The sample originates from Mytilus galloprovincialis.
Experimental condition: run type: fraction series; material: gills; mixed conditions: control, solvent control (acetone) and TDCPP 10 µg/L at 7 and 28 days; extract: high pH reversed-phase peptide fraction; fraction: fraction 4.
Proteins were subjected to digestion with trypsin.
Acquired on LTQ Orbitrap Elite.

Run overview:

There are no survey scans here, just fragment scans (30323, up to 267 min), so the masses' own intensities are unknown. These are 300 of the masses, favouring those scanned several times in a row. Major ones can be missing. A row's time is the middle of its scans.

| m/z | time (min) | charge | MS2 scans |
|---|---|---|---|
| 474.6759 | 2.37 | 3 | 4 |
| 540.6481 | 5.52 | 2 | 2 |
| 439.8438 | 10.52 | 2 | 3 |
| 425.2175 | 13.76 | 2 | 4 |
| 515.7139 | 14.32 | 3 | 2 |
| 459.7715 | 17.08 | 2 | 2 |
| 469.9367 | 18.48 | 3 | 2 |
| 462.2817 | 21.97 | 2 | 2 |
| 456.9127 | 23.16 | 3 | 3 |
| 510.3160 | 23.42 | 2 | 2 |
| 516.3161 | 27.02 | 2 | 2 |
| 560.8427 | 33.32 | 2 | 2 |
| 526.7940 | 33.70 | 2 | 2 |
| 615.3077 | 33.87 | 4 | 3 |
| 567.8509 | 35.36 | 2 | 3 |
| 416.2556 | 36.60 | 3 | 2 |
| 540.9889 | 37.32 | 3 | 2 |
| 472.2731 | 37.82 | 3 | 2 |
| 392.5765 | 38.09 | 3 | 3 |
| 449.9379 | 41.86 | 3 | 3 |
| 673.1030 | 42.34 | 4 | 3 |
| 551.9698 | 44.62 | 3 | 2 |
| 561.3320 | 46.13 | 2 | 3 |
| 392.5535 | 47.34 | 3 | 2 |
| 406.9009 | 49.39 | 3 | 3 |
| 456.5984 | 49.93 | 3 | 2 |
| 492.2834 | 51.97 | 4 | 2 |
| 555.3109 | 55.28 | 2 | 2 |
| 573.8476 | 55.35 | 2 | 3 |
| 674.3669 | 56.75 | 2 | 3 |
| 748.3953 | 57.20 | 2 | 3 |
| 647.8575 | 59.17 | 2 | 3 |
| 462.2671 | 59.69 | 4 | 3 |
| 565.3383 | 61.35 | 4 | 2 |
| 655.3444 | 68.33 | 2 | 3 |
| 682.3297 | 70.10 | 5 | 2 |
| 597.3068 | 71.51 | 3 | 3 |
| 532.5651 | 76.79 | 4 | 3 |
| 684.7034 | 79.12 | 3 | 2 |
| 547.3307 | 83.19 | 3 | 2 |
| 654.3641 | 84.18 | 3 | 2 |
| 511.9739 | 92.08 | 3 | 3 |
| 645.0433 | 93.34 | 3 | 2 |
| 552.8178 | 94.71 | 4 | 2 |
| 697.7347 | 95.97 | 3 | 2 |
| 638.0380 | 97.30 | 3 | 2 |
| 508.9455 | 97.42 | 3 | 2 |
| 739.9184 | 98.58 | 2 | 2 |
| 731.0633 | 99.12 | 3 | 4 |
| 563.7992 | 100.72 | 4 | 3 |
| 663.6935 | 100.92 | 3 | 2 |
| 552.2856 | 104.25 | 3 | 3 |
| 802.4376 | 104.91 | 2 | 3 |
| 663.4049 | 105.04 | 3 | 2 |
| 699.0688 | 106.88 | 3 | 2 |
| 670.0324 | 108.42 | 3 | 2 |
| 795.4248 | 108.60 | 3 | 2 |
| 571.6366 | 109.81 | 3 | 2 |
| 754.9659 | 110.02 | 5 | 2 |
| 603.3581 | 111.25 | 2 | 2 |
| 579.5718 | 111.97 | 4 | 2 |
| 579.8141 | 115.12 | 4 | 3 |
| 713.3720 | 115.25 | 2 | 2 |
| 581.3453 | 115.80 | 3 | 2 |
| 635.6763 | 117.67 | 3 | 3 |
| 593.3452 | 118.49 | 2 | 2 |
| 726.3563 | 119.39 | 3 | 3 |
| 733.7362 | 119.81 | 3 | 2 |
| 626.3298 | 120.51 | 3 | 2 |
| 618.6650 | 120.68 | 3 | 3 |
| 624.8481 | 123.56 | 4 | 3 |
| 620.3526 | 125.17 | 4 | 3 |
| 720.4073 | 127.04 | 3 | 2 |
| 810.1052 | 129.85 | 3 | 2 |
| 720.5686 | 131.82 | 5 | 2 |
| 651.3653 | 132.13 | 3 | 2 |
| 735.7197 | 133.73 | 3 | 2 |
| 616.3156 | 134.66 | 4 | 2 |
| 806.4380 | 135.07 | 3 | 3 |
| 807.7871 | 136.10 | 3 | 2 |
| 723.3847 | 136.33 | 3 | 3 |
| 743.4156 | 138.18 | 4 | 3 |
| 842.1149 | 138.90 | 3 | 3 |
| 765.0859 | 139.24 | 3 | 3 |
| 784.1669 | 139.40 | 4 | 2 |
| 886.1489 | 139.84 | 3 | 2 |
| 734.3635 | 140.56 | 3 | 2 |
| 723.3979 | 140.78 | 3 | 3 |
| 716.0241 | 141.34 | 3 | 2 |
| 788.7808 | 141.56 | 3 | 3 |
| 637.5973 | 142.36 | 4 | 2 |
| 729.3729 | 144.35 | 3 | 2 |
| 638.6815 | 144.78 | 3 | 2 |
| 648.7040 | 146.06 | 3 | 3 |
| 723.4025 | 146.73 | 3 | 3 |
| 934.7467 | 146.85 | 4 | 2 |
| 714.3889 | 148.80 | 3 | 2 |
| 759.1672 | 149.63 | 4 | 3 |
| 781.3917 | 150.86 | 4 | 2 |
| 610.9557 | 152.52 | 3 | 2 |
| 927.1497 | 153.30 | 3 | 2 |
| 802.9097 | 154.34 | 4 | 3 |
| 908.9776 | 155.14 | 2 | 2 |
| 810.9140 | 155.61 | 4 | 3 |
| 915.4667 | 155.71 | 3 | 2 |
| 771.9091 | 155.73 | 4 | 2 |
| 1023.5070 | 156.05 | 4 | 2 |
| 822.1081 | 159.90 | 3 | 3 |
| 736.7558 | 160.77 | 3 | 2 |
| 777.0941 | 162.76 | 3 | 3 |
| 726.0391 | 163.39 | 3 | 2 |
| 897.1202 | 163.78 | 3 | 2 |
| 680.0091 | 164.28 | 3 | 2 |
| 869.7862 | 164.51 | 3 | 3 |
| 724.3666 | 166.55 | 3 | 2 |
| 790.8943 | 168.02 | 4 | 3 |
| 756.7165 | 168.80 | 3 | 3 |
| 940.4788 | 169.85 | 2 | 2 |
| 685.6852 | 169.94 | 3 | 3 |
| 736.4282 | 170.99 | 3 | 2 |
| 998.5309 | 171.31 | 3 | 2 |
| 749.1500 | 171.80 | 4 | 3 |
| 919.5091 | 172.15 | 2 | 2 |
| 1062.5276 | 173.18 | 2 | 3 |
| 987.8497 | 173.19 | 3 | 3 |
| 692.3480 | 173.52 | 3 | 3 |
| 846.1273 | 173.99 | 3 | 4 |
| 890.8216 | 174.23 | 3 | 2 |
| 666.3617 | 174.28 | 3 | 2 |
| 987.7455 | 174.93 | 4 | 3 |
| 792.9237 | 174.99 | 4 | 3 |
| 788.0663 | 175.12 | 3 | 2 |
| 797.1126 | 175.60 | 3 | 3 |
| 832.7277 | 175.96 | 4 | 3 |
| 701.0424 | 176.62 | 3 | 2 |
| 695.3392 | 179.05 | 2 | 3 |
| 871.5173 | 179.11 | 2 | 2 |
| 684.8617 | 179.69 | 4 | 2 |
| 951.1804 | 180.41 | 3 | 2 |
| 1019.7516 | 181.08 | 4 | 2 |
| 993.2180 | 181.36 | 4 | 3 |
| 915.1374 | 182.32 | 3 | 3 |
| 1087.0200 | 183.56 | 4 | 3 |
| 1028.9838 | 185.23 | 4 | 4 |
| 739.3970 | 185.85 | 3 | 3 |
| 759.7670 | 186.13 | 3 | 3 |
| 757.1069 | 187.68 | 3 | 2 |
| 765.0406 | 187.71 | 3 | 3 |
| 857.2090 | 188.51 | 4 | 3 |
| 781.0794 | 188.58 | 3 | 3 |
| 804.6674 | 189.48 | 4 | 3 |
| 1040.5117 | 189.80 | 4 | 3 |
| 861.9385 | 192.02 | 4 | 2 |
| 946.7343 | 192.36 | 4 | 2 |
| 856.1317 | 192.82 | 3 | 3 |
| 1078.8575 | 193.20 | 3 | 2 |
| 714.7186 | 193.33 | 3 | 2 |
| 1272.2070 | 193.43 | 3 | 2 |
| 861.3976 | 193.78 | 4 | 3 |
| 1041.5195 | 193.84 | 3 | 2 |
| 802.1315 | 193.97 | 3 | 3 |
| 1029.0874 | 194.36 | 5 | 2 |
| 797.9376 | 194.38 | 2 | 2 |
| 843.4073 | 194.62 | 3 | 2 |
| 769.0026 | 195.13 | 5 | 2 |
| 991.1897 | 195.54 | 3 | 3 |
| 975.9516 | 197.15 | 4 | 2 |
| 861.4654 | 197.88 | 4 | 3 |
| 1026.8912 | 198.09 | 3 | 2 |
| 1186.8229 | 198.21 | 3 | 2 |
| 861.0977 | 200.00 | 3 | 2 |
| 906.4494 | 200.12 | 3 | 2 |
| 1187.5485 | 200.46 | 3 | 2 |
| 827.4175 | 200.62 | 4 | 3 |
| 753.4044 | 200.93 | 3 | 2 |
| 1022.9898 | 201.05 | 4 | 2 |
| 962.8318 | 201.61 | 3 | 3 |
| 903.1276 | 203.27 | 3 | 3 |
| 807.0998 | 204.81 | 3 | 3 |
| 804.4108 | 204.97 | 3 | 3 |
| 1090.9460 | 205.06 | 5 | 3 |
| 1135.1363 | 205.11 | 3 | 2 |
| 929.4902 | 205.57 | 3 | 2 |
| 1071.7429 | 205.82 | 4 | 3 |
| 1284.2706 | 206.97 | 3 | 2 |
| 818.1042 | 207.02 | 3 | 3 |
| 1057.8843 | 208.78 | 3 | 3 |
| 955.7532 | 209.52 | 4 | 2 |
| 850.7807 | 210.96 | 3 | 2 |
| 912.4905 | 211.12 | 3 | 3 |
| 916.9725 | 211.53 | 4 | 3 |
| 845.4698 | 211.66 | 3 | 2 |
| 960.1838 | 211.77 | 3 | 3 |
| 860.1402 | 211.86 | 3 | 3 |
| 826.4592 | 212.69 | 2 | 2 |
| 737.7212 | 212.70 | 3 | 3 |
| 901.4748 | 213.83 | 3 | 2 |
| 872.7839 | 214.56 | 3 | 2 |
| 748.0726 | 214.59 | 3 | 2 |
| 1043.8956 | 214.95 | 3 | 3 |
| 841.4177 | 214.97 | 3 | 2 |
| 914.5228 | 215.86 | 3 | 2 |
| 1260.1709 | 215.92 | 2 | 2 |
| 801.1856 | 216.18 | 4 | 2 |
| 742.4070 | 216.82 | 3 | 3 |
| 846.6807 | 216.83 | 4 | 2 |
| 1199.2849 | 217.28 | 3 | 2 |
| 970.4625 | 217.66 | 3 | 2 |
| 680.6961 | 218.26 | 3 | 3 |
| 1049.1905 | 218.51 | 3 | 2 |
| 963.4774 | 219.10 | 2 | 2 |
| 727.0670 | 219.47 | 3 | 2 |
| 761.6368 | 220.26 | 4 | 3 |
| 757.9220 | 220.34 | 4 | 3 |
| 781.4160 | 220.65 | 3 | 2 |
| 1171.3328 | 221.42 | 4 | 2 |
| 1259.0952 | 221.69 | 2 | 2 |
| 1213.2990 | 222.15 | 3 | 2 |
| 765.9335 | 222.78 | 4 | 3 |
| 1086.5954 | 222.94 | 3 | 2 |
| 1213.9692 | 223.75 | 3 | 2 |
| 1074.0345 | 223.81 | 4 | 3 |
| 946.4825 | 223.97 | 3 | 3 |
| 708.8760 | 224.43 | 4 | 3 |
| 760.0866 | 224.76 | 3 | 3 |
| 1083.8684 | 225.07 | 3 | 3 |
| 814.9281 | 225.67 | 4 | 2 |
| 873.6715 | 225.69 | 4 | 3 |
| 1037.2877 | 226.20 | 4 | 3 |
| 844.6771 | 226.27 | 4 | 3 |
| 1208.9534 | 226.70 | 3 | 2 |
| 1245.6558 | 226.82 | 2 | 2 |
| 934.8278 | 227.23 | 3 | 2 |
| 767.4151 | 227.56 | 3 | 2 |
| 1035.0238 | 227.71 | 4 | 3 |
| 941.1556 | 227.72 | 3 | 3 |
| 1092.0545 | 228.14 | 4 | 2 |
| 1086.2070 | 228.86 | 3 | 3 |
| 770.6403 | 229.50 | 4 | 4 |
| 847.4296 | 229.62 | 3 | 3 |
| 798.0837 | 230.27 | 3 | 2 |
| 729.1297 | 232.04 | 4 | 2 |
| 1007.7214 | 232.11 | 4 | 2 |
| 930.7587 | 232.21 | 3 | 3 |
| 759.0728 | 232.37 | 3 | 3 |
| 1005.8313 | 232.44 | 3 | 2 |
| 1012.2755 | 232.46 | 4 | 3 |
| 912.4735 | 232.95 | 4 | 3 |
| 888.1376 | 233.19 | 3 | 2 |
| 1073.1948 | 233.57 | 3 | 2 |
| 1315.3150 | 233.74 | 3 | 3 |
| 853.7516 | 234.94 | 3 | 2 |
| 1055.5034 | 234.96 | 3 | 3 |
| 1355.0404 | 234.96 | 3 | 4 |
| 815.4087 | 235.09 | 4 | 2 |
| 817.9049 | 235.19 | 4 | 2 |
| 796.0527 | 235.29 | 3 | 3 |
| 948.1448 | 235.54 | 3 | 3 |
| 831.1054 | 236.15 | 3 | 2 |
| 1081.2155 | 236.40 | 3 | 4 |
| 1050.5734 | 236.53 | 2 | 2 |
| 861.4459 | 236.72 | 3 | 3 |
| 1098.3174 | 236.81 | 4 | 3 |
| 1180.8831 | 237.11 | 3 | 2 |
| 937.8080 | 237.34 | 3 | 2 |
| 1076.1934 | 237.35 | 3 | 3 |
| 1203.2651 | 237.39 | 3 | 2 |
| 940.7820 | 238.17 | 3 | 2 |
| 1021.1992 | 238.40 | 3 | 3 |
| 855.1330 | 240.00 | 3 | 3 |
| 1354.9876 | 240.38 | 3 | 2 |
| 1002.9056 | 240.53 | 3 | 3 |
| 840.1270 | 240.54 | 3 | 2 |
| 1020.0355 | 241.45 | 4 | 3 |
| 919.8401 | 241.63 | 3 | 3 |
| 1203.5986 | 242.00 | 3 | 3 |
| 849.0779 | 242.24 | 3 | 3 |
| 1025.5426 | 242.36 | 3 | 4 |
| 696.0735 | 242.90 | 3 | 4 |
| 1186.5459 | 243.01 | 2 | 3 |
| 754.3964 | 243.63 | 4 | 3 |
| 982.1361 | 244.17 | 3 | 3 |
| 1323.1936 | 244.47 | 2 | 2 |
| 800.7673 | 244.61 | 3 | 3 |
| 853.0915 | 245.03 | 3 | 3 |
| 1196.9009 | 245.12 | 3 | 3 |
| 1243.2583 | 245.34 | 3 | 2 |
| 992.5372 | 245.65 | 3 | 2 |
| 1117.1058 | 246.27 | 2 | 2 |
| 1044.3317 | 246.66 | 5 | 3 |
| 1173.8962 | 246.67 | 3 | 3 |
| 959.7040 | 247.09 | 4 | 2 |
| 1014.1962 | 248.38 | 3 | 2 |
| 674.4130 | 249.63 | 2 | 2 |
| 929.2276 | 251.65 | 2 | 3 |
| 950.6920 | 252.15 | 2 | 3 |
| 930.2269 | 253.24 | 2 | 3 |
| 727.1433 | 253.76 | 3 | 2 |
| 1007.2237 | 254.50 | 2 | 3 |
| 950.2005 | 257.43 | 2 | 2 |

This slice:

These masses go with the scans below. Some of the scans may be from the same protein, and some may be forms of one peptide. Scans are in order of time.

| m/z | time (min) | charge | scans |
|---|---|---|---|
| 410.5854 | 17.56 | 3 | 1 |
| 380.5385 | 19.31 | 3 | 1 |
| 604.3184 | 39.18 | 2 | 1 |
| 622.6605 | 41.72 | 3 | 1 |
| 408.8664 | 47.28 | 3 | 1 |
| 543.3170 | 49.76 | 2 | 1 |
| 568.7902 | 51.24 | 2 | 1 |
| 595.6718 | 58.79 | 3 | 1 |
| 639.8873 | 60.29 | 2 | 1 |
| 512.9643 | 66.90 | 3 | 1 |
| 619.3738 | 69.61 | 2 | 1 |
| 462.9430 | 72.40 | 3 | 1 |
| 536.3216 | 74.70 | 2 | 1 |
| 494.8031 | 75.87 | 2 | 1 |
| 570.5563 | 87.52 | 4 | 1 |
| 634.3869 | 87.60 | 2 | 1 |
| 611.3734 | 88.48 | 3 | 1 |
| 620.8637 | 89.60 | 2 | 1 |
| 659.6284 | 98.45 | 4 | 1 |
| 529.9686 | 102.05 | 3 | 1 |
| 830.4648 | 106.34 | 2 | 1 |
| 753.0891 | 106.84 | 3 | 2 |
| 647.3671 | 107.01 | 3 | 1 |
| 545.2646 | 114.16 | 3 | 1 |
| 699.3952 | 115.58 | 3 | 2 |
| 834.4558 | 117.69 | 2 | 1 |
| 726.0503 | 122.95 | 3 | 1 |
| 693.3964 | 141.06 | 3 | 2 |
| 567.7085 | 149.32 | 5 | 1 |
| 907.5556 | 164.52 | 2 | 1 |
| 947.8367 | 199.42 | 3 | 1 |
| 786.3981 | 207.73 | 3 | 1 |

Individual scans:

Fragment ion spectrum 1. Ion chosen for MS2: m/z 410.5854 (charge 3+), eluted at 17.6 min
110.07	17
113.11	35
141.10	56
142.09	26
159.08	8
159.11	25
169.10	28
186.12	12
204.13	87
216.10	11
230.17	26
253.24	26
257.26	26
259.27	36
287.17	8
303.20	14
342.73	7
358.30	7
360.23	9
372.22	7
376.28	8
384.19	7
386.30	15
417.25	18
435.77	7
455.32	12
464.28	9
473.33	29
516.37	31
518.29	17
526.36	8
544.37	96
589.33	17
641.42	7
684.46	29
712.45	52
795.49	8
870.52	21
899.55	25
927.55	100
Rank 1: (tmt)-AQSAPPAK(tmt) via the M+2 peak (prob. 45%); alternatively (tmt)-LNIAATLER (prob. 5%); alternatively (tmt)-AQ(deam)SAPPAK(tmt) via the M+1 peak (prob. 5%)
Peak labels for the leading candidate:
ion	m/z
whole tag	230.17
y1	376.28
int(QSAP)	384.19
y7^2	464.28
y3-H2O	526.36
y3	544.37
y4	641.42
y5	712.45
y7	927.55

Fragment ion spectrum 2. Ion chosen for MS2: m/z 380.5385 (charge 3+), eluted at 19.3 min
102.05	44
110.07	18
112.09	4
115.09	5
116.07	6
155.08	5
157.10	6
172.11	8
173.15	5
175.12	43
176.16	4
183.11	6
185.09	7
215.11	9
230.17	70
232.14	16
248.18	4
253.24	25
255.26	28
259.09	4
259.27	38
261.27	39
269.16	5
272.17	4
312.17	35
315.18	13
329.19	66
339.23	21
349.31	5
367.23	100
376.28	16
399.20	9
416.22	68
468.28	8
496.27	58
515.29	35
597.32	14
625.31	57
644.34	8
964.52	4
Rank 1: (tmt)-HEEVSPGR (prob. 99%)
Peak labels:
ion	m/z
E immonium	102.05
H immonium	110.07
R-NH3 immonium	112.09
int(PG)	155.08
int(SP-CO)	157.10
y1	175.12
int(SP)	185.09
y2-NH3	215.11
whole tag	230.17
y2	232.14
int(EE)	259.09
y3-NH3	312.17
y3	329.19
a1	339.23
b1	367.23
y4-NH3	399.20
y4	416.22
a2	468.28
b2	496.27
y5	515.29
a3	597.32
b3	625.31
y6	644.34

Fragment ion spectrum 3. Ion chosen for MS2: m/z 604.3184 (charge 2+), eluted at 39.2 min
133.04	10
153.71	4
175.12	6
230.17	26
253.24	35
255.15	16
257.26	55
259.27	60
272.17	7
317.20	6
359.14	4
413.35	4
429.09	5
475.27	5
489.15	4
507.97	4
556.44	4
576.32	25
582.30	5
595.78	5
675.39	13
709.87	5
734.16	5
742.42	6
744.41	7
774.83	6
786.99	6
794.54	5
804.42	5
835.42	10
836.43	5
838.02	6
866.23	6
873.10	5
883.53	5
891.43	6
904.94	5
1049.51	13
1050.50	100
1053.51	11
Rank 1: (tmt)-SSATVC(cam)TPR (prob. 99%)
Peak labels:
ion	m/z
C(cam) immonium	133.04
y1	175.12
whole tag	230.17
y2-NH3	255.15
y2	272.17
b1	317.20
b3	475.27
b4	576.32
b5	675.39
b6	835.42
y8	891.43

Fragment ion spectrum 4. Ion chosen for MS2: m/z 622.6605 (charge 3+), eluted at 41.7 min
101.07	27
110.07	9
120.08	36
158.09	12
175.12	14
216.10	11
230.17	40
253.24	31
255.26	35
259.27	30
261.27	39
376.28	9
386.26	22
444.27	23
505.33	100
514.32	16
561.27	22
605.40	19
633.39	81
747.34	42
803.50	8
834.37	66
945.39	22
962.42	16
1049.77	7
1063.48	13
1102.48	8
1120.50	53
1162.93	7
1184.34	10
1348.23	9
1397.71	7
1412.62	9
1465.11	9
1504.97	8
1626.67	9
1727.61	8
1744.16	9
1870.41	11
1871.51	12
Rank 1: FK(tmt)QIGTQSGESNQGR (prob. 99%)
Peak labels:
ion	m/z
Q immonium	101.07
F immonium	120.08
y1-NH3	158.09
y1	175.12
int(QS)	216.10
whole tag	230.17
b6-NH3^2	444.27
b2	505.33
y5	561.27
a3	605.40
b3	633.39
y7	747.34
b5	803.50
y8	834.37
y9-NH3	945.39
y9	962.42
y10	1063.48
y11-H2O	1102.48
y11	1120.50

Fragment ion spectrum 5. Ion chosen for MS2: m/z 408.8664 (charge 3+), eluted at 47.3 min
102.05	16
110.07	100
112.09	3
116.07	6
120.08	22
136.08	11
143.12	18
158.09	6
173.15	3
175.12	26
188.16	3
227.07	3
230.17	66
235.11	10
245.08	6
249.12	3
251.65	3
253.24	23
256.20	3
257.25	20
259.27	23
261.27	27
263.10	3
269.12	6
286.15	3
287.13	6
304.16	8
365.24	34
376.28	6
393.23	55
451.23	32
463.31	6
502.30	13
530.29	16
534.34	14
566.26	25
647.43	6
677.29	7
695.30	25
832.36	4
Rank 1: (tmt)-YHEDFER (prob. 99%)
Peak labels:
ion	m/z
E immonium	102.05
H immonium	110.07
R-NH3 immonium	112.09
F immonium	120.08
Y immonium	136.08
y1-NH3	158.09
y1	175.12
int(ED-H2O)	227.07
whole tag	230.17
int(DF-CO)	235.11
int(ED)	245.08
int(DF)	263.10
y2-H2O	286.15
y2-NH3	287.13
y2	304.16
a1	365.24
b1	393.23
y3	451.23
a2	502.30
b2	530.29
y4	566.26
y5-H2O	677.29
y5	695.30
y6	832.36

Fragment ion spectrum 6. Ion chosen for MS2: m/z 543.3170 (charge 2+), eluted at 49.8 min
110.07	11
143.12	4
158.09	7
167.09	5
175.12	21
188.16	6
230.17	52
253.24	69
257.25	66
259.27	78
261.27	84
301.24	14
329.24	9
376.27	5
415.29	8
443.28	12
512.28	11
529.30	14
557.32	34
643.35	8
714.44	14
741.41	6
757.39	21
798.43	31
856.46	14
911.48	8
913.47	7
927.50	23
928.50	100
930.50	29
Rank 1: (tmt)-VNNPSGIR (prob. 90%)
Peak labels:
ion	m/z
y1-NH3	158.09
y1	175.12
whole tag	230.17
a1	301.24
b1	329.24
a2	415.29
b2	443.28
y5-NH3	512.28
y5	529.30
b3	557.32
y6	643.35
b5	741.41
y7	757.39
b6	798.43

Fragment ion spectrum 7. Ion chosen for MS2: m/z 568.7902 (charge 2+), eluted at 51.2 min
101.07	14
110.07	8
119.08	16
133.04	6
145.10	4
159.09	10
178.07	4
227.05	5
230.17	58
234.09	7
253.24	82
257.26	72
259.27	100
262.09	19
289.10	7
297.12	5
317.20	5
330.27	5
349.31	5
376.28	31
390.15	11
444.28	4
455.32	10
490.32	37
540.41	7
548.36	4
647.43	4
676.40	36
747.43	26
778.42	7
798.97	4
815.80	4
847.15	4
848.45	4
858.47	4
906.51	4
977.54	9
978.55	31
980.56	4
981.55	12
Rank 1: TC(cam)QAWNK(tmt) (prob. 99%)
Peak labels:
ion	m/z
Q immonium	101.07
C(cam) immonium	133.04
W immonium	159.09
whole tag	230.17
a2	234.09
b2	262.09
y1	376.28
b3	390.15
y2	490.32
y3	676.40
y4	747.43
y5-NH3	858.47

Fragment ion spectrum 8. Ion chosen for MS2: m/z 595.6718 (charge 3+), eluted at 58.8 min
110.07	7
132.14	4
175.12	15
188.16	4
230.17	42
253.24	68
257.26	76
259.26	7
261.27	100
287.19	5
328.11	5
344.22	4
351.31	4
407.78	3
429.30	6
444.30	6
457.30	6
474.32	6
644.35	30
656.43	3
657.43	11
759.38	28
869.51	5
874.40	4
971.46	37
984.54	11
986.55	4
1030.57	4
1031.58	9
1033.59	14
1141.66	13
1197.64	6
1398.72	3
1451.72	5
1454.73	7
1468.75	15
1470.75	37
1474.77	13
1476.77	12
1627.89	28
Rank 1: (tmt)-GGLK(tmt)PDDVNQQR (prob. 99%)
Peak labels:
ion	m/z
y1	175.12
whole tag	230.17
b1	287.19
int(PDD)	328.11
b2	344.22
b4^2	407.78
a3	429.30
b3	457.30
y5	644.35
y6	759.38
y7	874.40
y8	971.46
b7	1141.66

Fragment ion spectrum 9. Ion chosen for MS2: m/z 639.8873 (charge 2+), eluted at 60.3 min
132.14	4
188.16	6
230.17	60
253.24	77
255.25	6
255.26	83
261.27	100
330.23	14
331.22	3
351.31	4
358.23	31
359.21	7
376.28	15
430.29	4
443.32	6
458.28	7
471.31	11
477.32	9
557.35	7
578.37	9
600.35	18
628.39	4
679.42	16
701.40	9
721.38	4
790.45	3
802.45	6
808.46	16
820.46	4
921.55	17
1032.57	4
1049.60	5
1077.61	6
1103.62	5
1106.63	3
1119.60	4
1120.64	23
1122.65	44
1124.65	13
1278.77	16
Rank 1: (tmt)-QIETTTK(tmt) (prob. 95%)
Peak labels:
ion	m/z
whole tag	230.17
a1	330.23
b1	358.23
y1	376.28
a2	443.32
b2	471.31
y2	477.32
y3	578.37
b3	600.35
y4	679.42
b4	701.40
y5-H2O	790.45
b5	802.45
y5	808.46
y6	921.55
prec	1278.77

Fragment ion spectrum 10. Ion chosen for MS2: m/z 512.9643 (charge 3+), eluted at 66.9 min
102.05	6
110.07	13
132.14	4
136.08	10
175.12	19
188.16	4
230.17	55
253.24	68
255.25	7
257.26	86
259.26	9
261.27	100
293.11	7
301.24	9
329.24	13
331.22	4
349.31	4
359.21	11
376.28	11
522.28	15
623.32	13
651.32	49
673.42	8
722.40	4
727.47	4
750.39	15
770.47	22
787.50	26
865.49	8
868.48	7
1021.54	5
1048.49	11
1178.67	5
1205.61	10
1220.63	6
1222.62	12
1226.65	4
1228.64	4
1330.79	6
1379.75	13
Rank 1: (tmt)-EYEVPGTK(tmt)R (prob. 99%)
Peak labels:
ion	m/z
E immonium	102.05
Y immonium	136.08
y1	175.12
whole tag	230.17
a1	331.22
b1	359.21
b2	522.28
a3	623.32
b3	651.32
y4-NH3	673.42
a4	722.40
b4	750.39
y5-NH3	770.47
y5	787.50
y8	1178.67

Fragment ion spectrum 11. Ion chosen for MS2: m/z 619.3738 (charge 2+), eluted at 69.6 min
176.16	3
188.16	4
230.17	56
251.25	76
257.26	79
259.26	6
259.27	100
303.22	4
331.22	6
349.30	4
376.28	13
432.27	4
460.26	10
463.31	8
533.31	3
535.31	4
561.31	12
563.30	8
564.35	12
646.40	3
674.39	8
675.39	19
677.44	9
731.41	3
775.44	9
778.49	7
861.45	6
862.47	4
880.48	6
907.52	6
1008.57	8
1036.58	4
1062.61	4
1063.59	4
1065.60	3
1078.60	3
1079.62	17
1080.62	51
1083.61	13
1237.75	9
Rank 1: (tmt)-TETLTSK(tmt) (prob. 99%)
Peak labels:
ion	m/z
whole tag	230.17
a1	303.22
b1	331.22
y1	376.28
a2	432.27
b2	460.26
y2	463.31
a3	533.31
b3	561.31
y3	564.35
a4	646.40
b4	674.39
y4	677.44
b5	775.44
y5	778.49
b6	862.47
y6	907.52
prec	1237.75

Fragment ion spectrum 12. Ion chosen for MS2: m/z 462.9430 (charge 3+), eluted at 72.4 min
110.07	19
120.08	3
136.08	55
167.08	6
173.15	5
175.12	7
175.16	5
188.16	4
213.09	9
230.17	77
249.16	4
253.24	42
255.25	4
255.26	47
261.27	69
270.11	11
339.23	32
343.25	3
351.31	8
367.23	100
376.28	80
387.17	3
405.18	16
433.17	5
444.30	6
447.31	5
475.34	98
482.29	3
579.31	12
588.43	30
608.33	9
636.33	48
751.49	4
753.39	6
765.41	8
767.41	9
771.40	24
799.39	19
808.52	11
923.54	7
Rank 1: (tmt)-HPN(deam)GYIVK(tmt) (prob. 99%)
Peak labels:
ion	m/z
H immonium	110.07
Y immonium	136.08
int(PN(deam))	213.09
whole tag	230.17
int(PN(deam)G)	270.11
a1	339.23
b1	367.23
y1	376.28
int(PN(deam)GY)	433.17
y2	475.34
b3	579.31
y3	588.43
a4	608.33
b4	636.33
y4	751.49
a5	771.40
b5	799.39
y5	808.52
y6	923.54

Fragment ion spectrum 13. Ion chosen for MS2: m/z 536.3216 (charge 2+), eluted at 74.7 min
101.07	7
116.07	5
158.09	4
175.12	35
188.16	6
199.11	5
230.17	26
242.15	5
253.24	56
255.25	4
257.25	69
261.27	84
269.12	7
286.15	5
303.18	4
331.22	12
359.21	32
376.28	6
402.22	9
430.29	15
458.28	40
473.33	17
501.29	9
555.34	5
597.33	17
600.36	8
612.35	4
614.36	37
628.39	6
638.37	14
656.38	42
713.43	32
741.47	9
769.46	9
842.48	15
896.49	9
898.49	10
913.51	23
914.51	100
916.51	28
Rank 1: (tmt)-EVPTLQR (prob. 90%)
Peak labels:
ion	m/z
Q immonium	101.07
y1-NH3	158.09
y1	175.12
whole tag	230.17
y2-NH3	286.15
y2	303.18
a1	331.22
b1	359.21
a2	430.29
b2	458.28
b3	555.34
y5-NH3	597.33
y5	614.36
a4	628.39
b4-H2O	638.37
b4	656.38
y6	713.43
a5	741.47
b5	769.46

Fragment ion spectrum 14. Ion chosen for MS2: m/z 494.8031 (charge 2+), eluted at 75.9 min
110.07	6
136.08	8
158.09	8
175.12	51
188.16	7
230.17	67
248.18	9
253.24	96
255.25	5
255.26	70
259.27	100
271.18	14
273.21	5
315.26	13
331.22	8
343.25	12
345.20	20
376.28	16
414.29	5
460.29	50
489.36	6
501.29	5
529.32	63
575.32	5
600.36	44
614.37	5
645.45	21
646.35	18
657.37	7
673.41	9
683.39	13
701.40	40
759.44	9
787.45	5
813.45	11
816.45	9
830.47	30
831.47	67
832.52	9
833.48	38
Rank 1: (tmt)-LADATIR (prob. 99%)
Peak labels:
ion	m/z
y1-NH3	158.09
y1	175.12
whole tag	230.17
y2-NH3	271.18
a1	315.26
b1	343.25
b2	414.29
y4	460.29
b3	529.32
y5	575.32
b4	600.36
y6	646.35
a5	673.41
b5-H2O	683.39
b5	701.40

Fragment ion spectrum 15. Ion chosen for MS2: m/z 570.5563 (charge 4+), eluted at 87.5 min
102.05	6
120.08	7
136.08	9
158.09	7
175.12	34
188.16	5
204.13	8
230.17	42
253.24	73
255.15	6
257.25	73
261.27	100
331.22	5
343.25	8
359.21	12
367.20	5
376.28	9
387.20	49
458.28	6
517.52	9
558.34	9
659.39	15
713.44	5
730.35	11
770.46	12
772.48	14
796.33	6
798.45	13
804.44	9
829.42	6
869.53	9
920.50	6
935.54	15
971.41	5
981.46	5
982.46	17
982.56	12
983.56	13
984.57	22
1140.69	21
Rank 1: (tmt)-EVFK(tmt)DTLNESRDPDR (prob. 90%)
Peak labels:
ion	m/z
E immonium	102.05
F immonium	120.08
y1-NH3	158.09
y1	175.12
whole tag	230.17
a1	331.22
b1	359.21
y3	387.20
b2	458.28
y12-NH3^2	829.42
y8-NH3	971.41

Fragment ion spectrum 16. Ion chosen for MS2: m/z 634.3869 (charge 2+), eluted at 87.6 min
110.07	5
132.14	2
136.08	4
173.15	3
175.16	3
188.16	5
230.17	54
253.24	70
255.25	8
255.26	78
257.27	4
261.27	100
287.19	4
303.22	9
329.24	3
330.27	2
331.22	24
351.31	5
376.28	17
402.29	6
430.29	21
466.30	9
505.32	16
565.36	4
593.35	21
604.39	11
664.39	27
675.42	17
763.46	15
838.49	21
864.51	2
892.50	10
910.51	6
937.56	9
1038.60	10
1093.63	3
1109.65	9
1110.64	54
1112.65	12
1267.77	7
Rank 1: (tmt)-TVYAVEK(tmt) (prob. 95%)
Peak labels:
ion	m/z
Y immonium	136.08
whole tag	230.17
a1	303.22
b1	331.22
y1	376.28
a2	402.29
b2	430.29
y2	505.32
a3	565.36
b3	593.35
y3	604.39
b4	664.39
y4	675.42
b5	763.46
y5	838.49
a6	864.51
b6	892.50
y6	937.56
prec	1267.77

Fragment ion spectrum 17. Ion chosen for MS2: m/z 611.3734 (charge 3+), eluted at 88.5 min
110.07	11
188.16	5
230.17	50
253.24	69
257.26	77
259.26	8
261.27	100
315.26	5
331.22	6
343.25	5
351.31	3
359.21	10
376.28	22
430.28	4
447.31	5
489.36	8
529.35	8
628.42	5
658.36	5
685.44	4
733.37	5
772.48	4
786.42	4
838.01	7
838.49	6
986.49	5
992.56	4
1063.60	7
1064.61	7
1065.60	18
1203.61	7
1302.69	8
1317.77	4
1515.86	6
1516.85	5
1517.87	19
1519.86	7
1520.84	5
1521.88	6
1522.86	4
Rank 1: (tmt)-ELGEQEALK(tmt)K(tmt) (prob. 90%)
Peak labels:
ion	m/z
whole tag	230.17
a1	331.22
b1	359.21
y1	376.28
b4	658.36
b5	786.42
b7	986.49
Probable co-eluting peptide: (tmt)-LSVVGSPEDDRAK(tmt) [z=3] - b2 430.28, y2 447.31, b3 529.35, b4 628.42, b5 685.44, b6 772.48, y10 1302.69

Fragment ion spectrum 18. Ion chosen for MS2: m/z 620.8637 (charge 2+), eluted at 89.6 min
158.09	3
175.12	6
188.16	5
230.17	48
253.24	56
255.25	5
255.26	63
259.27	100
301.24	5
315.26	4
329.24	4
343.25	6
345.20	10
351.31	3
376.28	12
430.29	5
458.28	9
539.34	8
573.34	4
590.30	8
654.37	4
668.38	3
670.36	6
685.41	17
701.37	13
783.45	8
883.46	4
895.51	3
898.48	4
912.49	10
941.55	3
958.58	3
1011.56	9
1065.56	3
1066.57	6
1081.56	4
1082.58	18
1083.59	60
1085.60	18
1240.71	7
Rank 1: (tmt)-VELGGPVGGAR (prob. 90%)
Peak labels:
ion	m/z
y1-NH3	158.09
y1	175.12
whole tag	230.17
a1	301.24
b1	329.24
a2	430.29
b2	458.28
y8	670.36
b5	685.41
y9	783.45
y10	912.49

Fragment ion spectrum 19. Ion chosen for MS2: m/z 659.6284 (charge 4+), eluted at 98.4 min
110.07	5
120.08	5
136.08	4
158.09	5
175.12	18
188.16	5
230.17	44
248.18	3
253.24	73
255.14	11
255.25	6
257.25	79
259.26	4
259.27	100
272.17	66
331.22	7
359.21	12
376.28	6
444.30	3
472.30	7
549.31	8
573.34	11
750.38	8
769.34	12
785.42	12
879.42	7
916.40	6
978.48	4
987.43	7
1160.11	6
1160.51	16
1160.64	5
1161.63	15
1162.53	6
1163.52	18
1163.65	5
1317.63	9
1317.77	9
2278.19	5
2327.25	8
Rank 1: (tmt)-ELTPDK(tmt)TGK(tmt)VEYVSEPR (prob. 99%)
Peak labels:
ion	m/z
Y immonium	136.08
y1-NH3	158.09
y1	175.12
whole tag	230.17
y2-NH3	255.14
y2	272.17
a1	331.22
b1	359.21
a2	444.30
b2	472.30
b3	573.34
y6	750.38
b5	785.42
y7	879.42
y8	978.48

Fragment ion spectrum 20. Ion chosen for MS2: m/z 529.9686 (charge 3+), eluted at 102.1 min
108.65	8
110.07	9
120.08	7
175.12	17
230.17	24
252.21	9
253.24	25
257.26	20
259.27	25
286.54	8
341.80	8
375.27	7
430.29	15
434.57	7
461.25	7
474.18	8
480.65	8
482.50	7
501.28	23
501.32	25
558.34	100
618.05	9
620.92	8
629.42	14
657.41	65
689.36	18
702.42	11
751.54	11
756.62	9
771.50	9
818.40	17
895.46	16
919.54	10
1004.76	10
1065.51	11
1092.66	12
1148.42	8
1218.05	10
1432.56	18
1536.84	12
Rank 1: (tmt)-TVAGVLESTPTQR (prob. 99%)
Peak labels:
ion	m/z
y1	175.12
whole tag	230.17
b2	430.29
y4	501.28
b3	501.32
b4	558.34
a5	629.42
b5	657.41
y6	689.36
y7	818.40

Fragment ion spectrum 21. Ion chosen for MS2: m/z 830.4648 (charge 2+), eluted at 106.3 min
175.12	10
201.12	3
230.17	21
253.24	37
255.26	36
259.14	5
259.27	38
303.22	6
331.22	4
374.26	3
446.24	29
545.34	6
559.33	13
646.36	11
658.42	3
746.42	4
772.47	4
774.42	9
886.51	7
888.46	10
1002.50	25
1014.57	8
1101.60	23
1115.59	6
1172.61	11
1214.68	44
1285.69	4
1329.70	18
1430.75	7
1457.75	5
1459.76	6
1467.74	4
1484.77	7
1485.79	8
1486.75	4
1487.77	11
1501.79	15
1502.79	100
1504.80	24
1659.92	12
Rank 1: (tmt)-TDISQNNIGIVTR (prob. 99%)
Peak labels:
ion	m/z
y1	175.12
int(IS)	201.12
whole tag	230.17
y2-NH3	259.14
a1	303.22
b1	331.22
b2	446.24
y5	545.34
b3	559.33
b4	646.36
y6	658.42
a5	746.42
y7	772.47
b5	774.42
y8	886.51
b6	888.46
b7	1002.50
y9	1014.57
y10	1101.60
b8	1115.59
b9	1172.61
y11	1214.68
b10	1285.69
y12	1329.70
b12	1485.79
prec	1659.92

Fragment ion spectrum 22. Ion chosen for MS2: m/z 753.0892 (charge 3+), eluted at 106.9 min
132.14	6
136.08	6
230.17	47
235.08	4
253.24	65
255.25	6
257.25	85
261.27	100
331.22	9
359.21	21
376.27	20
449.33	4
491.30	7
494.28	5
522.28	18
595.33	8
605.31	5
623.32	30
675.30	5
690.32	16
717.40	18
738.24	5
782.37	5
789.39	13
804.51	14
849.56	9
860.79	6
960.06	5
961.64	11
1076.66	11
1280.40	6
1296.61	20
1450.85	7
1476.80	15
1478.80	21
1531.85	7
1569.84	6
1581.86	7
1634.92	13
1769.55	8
Rank 1: (tmt)-EYTPSSSSIDIK(tmt)DK(tmt) (prob. 99%)
Peak labels:
ion	m/z
Y immonium	136.08
whole tag	230.17
a1	331.22
b1	359.21
y1	376.27
y2	491.30
a2	494.28
b2	522.28
a3	595.33
b3-H2O	605.31
b3	623.32
b5-H2O	789.39
y4	961.64
y5	1076.66
b10	1296.61
y9	1450.85
y11	1634.92

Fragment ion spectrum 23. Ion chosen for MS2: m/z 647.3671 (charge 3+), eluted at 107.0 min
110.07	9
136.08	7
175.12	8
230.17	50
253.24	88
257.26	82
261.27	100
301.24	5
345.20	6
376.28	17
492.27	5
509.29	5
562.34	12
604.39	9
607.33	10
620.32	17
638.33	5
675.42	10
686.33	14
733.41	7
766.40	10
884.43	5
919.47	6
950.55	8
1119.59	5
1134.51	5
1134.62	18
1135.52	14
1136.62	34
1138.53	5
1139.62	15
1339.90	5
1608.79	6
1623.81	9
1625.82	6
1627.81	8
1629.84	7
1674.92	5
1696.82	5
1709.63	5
Rank 1: (tmt)-GSYTQVSDRLDLK(tmt) (prob. 80%)
Peak labels:
ion	m/z
Y immonium	136.08
whole tag	230.17
y1	376.28
a3	509.29
y3	604.39
b4-H2O	620.32
b4	638.33
b5	766.40

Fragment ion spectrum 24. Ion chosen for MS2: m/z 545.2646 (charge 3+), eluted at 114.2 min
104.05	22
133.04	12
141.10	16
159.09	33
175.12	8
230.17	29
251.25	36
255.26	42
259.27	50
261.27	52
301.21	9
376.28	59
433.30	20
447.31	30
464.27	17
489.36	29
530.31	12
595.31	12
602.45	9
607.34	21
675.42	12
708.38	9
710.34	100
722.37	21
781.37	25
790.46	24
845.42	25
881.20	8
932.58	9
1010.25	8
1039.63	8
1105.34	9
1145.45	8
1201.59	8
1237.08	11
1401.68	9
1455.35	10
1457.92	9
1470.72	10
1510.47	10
Rank 1: (tmt)-AYMDAMDC(cam)AK(tmt) (prob. 99%)
Peak labels:
ion	m/z
M immonium	104.05
C(cam) immonium	133.04
whole tag	230.17
b1	301.21
y1	376.28
y2	447.31
b2	464.27
b3	595.31
y3	607.34
b4	710.34
y4	722.37
b5	781.37

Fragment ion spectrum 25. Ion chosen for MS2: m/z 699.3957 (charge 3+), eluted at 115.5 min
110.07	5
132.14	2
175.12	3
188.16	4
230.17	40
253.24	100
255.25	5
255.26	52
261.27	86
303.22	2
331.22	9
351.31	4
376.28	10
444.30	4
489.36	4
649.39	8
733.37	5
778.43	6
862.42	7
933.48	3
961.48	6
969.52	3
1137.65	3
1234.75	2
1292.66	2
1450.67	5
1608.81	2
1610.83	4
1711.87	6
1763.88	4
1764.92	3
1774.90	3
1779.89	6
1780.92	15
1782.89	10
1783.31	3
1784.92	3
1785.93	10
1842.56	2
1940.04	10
Rank 1: (tmt)-TLC(cam)EEVK(tmt)EC(cam)LK(tmt) (prob. 90%)
Peak labels:
ion	m/z
whole tag	230.17
a1	303.22
b1	331.22
y1	376.28
b2	444.30
y2	489.36
y3	649.39
b4	733.37
y4	778.43
b5	862.42
a6	933.48
b6	961.48
y6	1234.75

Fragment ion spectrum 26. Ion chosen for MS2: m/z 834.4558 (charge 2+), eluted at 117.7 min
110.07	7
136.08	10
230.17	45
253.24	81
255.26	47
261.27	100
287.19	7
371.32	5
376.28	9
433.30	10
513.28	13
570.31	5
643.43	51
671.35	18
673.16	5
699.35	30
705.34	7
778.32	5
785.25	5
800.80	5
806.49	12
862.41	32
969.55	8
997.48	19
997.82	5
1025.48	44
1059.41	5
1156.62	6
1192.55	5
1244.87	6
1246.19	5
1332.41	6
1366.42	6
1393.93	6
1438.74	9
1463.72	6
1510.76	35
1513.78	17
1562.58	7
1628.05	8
Rank 1: (tmt)-GPEGEYYPLGK(tmt) (prob. 99%)
Peak labels:
ion	m/z
Y immonium	136.08
whole tag	230.17
b1	287.19
y1	376.28
y2	433.30
b3	513.28
b4	570.31
y4	643.43
a5	671.35
b5	699.35
y5	806.49
b6	862.41
y6	969.55
a7	997.48
b7	1025.48

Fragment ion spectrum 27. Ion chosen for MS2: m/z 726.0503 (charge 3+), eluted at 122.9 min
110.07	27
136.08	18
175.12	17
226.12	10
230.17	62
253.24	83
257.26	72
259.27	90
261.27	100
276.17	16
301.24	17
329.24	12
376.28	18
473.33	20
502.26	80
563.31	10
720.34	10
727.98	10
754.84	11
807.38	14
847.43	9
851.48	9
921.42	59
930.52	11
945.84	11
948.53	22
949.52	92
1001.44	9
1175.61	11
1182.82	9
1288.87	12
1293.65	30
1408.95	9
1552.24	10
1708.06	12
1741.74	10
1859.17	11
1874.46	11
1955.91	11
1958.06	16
Rank 1: (tmt)-TEMESNPPLPGAYSPK(tmt) (prob. 90%)
Peak labels:
ion	m/z
Y immonium	136.08
whole tag	230.17
y1	376.28
y2	473.33
a3	563.31
b4	720.34
b5	807.38
y6	851.48
b6	921.42
y7-H2O	930.52
y7	948.53
b7-NH3	1001.44

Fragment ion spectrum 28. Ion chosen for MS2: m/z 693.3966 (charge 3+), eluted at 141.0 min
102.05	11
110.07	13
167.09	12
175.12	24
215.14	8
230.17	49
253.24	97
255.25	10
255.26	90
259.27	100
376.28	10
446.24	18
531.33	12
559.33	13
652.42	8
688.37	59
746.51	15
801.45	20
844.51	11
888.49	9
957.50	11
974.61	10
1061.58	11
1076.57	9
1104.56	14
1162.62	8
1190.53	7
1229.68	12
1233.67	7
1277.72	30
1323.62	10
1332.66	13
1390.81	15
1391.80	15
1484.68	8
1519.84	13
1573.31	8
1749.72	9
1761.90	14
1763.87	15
Rank 1: (tmt)-SELELSSELDTLK(tmt)R (prob. 99%)
Peak labels:
ion	m/z
E immonium	102.05
y1	175.12
whole tag	230.17
b2	446.24
a3	531.33
b3	559.33
b4	688.37
y4	746.51
b5	801.45
y5-NH3	844.51
b6	888.49
b7-H2O	957.50
y6	974.61
b8	1104.56
y9	1277.72
b10	1332.66
y10	1390.81
y11	1519.84

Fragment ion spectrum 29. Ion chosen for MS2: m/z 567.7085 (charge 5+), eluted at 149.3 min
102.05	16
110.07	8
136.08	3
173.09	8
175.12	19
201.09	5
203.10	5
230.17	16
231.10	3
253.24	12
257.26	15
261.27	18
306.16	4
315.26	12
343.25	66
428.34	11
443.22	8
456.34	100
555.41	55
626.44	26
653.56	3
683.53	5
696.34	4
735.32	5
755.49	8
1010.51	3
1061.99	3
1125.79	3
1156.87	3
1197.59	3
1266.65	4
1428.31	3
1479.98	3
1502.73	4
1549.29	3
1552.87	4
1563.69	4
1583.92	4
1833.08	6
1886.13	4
Rank 1: (tmt)-LIVAETELERTEEK(tmt)YEHMR (prob. 99%)
Peak labels:
ion	m/z
E immonium	102.05
H immonium	110.07
Y immonium	136.08
int(AE-CO)	173.09
y1	175.12
int(AE)	201.09
int(ET-CO)	203.10
whole tag	230.17
int(ET)	231.10
y2	306.16
a1	315.26
b1	343.25
a2	428.34
y3	443.22
b2	456.34
b3	555.41
b4	626.44
y5	735.32
b5	755.49

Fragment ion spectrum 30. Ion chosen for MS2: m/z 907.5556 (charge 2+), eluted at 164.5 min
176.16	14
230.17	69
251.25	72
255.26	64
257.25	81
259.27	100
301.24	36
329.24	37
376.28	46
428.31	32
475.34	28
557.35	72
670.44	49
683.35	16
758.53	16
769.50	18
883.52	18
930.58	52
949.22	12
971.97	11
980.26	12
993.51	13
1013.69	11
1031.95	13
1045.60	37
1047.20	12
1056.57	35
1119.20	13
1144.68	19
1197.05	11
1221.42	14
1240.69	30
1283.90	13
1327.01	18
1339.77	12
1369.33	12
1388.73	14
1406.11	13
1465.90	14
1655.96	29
Rank 1: (tmt)-VVEIVN(deam)GDALVVK(tmt) (prob. 99%)
Peak labels:
ion	m/z
whole tag	230.17
a1	301.24
b1	329.24
y1	376.28
b2	428.31
y2	475.34
b3	557.35
b4	670.44
y5	758.53
b5	769.50
y7	930.58
y8	1045.60
b8	1056.57
y9	1144.68
b10	1240.69
b11	1339.77

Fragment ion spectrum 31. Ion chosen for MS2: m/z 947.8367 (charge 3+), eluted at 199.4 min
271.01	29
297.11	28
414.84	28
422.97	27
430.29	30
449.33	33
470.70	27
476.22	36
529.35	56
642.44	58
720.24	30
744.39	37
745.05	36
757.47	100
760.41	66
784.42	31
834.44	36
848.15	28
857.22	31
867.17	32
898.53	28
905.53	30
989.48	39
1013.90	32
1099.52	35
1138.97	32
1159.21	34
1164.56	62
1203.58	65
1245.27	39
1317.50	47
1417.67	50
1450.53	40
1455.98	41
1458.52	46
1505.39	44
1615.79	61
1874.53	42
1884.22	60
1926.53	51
Rank 1: (tmt)-TVVIDNQQVVVDVVDNDSALWQR (prob. 90%)
Peak labels:
ion	m/z
b2	430.29
b3	529.35
b4	642.44
b5	757.47
y6	760.41
y8	989.48
y10	1203.58
y12	1417.67
y14	1615.79

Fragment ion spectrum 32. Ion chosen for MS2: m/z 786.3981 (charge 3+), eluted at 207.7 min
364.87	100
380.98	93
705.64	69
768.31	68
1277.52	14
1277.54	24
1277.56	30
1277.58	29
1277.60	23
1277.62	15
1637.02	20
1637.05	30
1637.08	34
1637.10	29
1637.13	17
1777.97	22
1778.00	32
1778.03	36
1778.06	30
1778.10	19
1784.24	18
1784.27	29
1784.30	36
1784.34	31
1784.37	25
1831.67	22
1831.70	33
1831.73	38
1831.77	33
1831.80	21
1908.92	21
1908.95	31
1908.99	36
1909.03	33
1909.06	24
Rank 1: no peptide assigned

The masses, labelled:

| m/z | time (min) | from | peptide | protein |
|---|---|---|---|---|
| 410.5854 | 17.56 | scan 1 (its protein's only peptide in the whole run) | (tmt)-AQSAPPAK(tmt) via the M+2 peak (only a guess) | Uncharacterized protein (A0A8B6CA98), if the peptide is right (rests on one peptide) |
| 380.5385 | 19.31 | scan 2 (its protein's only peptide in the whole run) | (tmt)-HEEVSPGR | SHSP domain-containing protein (A0A8B6BF70) (rests on one peptide) |
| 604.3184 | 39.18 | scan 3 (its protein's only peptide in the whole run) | (tmt)-SSATVC(cam)TPR | Uncharacterized protein (A0A8B6FSI9) (rests on one peptide) |
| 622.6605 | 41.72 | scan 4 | FK(tmt)QIGTQSGESNQGR | LIM zinc-binding domain-containing protein (A0A8B6GV25) |
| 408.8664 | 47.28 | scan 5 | (tmt)-YHEDFER | Nebulin (A0A8B6GWS1) |
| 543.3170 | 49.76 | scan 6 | (tmt)-VNNPSGIR | Uncharacterized protein (A0A8B6D3W7) |
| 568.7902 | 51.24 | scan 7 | TC(cam)QAWNK(tmt) | Zonadhesin (A0A8B6D481) |
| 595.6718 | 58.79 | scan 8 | (tmt)-GGLK(tmt)PDDVNQQR | Staphylococcal nuclease domain-containing protein 1 (A0A8B6CGD1) |
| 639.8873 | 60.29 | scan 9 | (tmt)-QIETTTK(tmt) | LIM zinc-binding domain-containing protein (A0A8B6GV25) |
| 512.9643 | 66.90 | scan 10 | (tmt)-EYEVPGTK(tmt)R | Staphylococcal nuclease domain-containing protein 1 (A0A8B6CGD1) |
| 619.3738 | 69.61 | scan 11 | (tmt)-TETLTSK(tmt) | Chromo domain-containing protein (A0A8B6CJE0) |
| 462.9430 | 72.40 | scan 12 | (tmt)-HPN(deam)GYIVK(tmt) | Uncharacterized protein (A0A8B6D3W7) |
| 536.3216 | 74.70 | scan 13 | (tmt)-EVPTLQR | Uncharacterized protein (A0A8B6D3W7) |
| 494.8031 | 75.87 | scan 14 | (tmt)-LADATIR | Zonadhesin (A0A8B6D481) |
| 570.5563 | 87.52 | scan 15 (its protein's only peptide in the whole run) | (tmt)-EVFK(tmt)DTLNESRDPDR | BTB domain-containing protein (A0A8B6D188) (rests on one peptide) |
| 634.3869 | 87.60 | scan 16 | (tmt)-TVYAVEK(tmt) | LIM zinc-binding domain-containing protein (A0A8B6GV25) |
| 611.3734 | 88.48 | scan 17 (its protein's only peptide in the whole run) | (tmt)-ELGEQEALK(tmt)K(tmt) | Uncharacterized protein (A0A8B6E769) (rests on one peptide) |
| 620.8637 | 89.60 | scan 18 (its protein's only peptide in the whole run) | (tmt)-VELGGPVGGAR | Bardet-Biedl syndrome 7 protein homolog (A0A8B6DGB7) (rests on one peptide) |
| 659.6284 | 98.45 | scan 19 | (tmt)-ELTPDK(tmt)TGK(tmt)VEYVSEPR | LIM zinc-binding domain-containing protein (A0A8B6GV25) |
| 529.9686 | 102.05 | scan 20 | (tmt)-TVAGVLESTPTQR | LIM zinc-binding domain-containing protein (A0A8B6GV25) |
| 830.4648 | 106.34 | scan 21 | (tmt)-TDISQNNIGIVTR | Chromo domain-containing protein (A0A8B6CJE0) |
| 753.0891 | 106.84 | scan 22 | (tmt)-EYTPSSSSIDIK(tmt)DK(tmt) | Staphylococcal nuclease domain-containing protein 1 (A0A8B6CGD1) |
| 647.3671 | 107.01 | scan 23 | (tmt)-GSYTQVSDRLDLK(tmt) (uncertain) | Nebulin (A0A8B6GWS1), if the peptide is right |
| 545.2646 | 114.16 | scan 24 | (tmt)-AYMDAMDC(cam)AK(tmt) | 14-3-3 protein epsilon (A0A8B6CCD5) |
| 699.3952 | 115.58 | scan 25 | (tmt)-TLC(cam)EEVK(tmt)EC(cam)LK(tmt) | Zonadhesin (A0A8B6D481) |
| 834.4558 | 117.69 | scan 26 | (tmt)-GPEGEYYPLGK(tmt) | Zonadhesin (A0A8B6D481) |
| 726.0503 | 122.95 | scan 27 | (tmt)-TEMESNPPLPGAYSPK(tmt) | Staphylococcal nuclease domain-containing protein 1 (A0A8B6CGD1) |
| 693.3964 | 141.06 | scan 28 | (tmt)-SELELSSELDTLK(tmt)R | Uncharacterized protein (A0A8B6FZZ5) |
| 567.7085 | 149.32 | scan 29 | (tmt)-LIVAETELERTEEK(tmt)YEHMR | Tropomyosin (A0A8B6F9D9) |
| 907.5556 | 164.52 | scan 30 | (tmt)-VVEIVN(deam)GDALVVK(tmt) | Staphylococcal nuclease domain-containing protein 1 (A0A8B6CGD1) |
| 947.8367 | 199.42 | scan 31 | (tmt)-TVVIDNQQVVVDVVDNDSALWQR | Uncharacterized protein (A0A8B6D3W7) |
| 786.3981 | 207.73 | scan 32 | unassigned | - |

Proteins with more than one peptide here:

- Scans 4, 9, 16, 19 and 20: 5 peptides of LIM zinc-binding domain-containing protein (MGAL_10B005440, A0A8B6GV25). These scans cover residues 112-118, 191-205, 252-268, 350-362 and 631-637 of its 700 residues.
- Scans 6, 12, 13 and 31: 4 peptides of Uncharacterized protein (MGAL_10B075733, A0A8B6D3W7). These scans cover residues 116-161 of its 234 residues.
- Scans 7, 14, 25 and 26: 4 peptides of Zonadhesin (MGAL_10B036615, A0A8B6D481). These scans cover residues 1287-1293, 1562-1572, 2063-2073 and 2092-2098 of its 2485 residues.
- Scans 8, 10, 22, 27 and 30: 5 peptides of Staphylococcal nuclease domain-containing protein 1 (MGAL_10B092222A, A0A8B6CGD1). These scans cover residues 151-159, 190-201, 380-393, 399-411 and 764-779 of its 955 residues.
- Scans 11 and 21: 2 peptides of Chromo domain-containing protein (MGAL_10B082718, A0A8B6CJE0). These scans cover residues 114-133 of its 236 residues.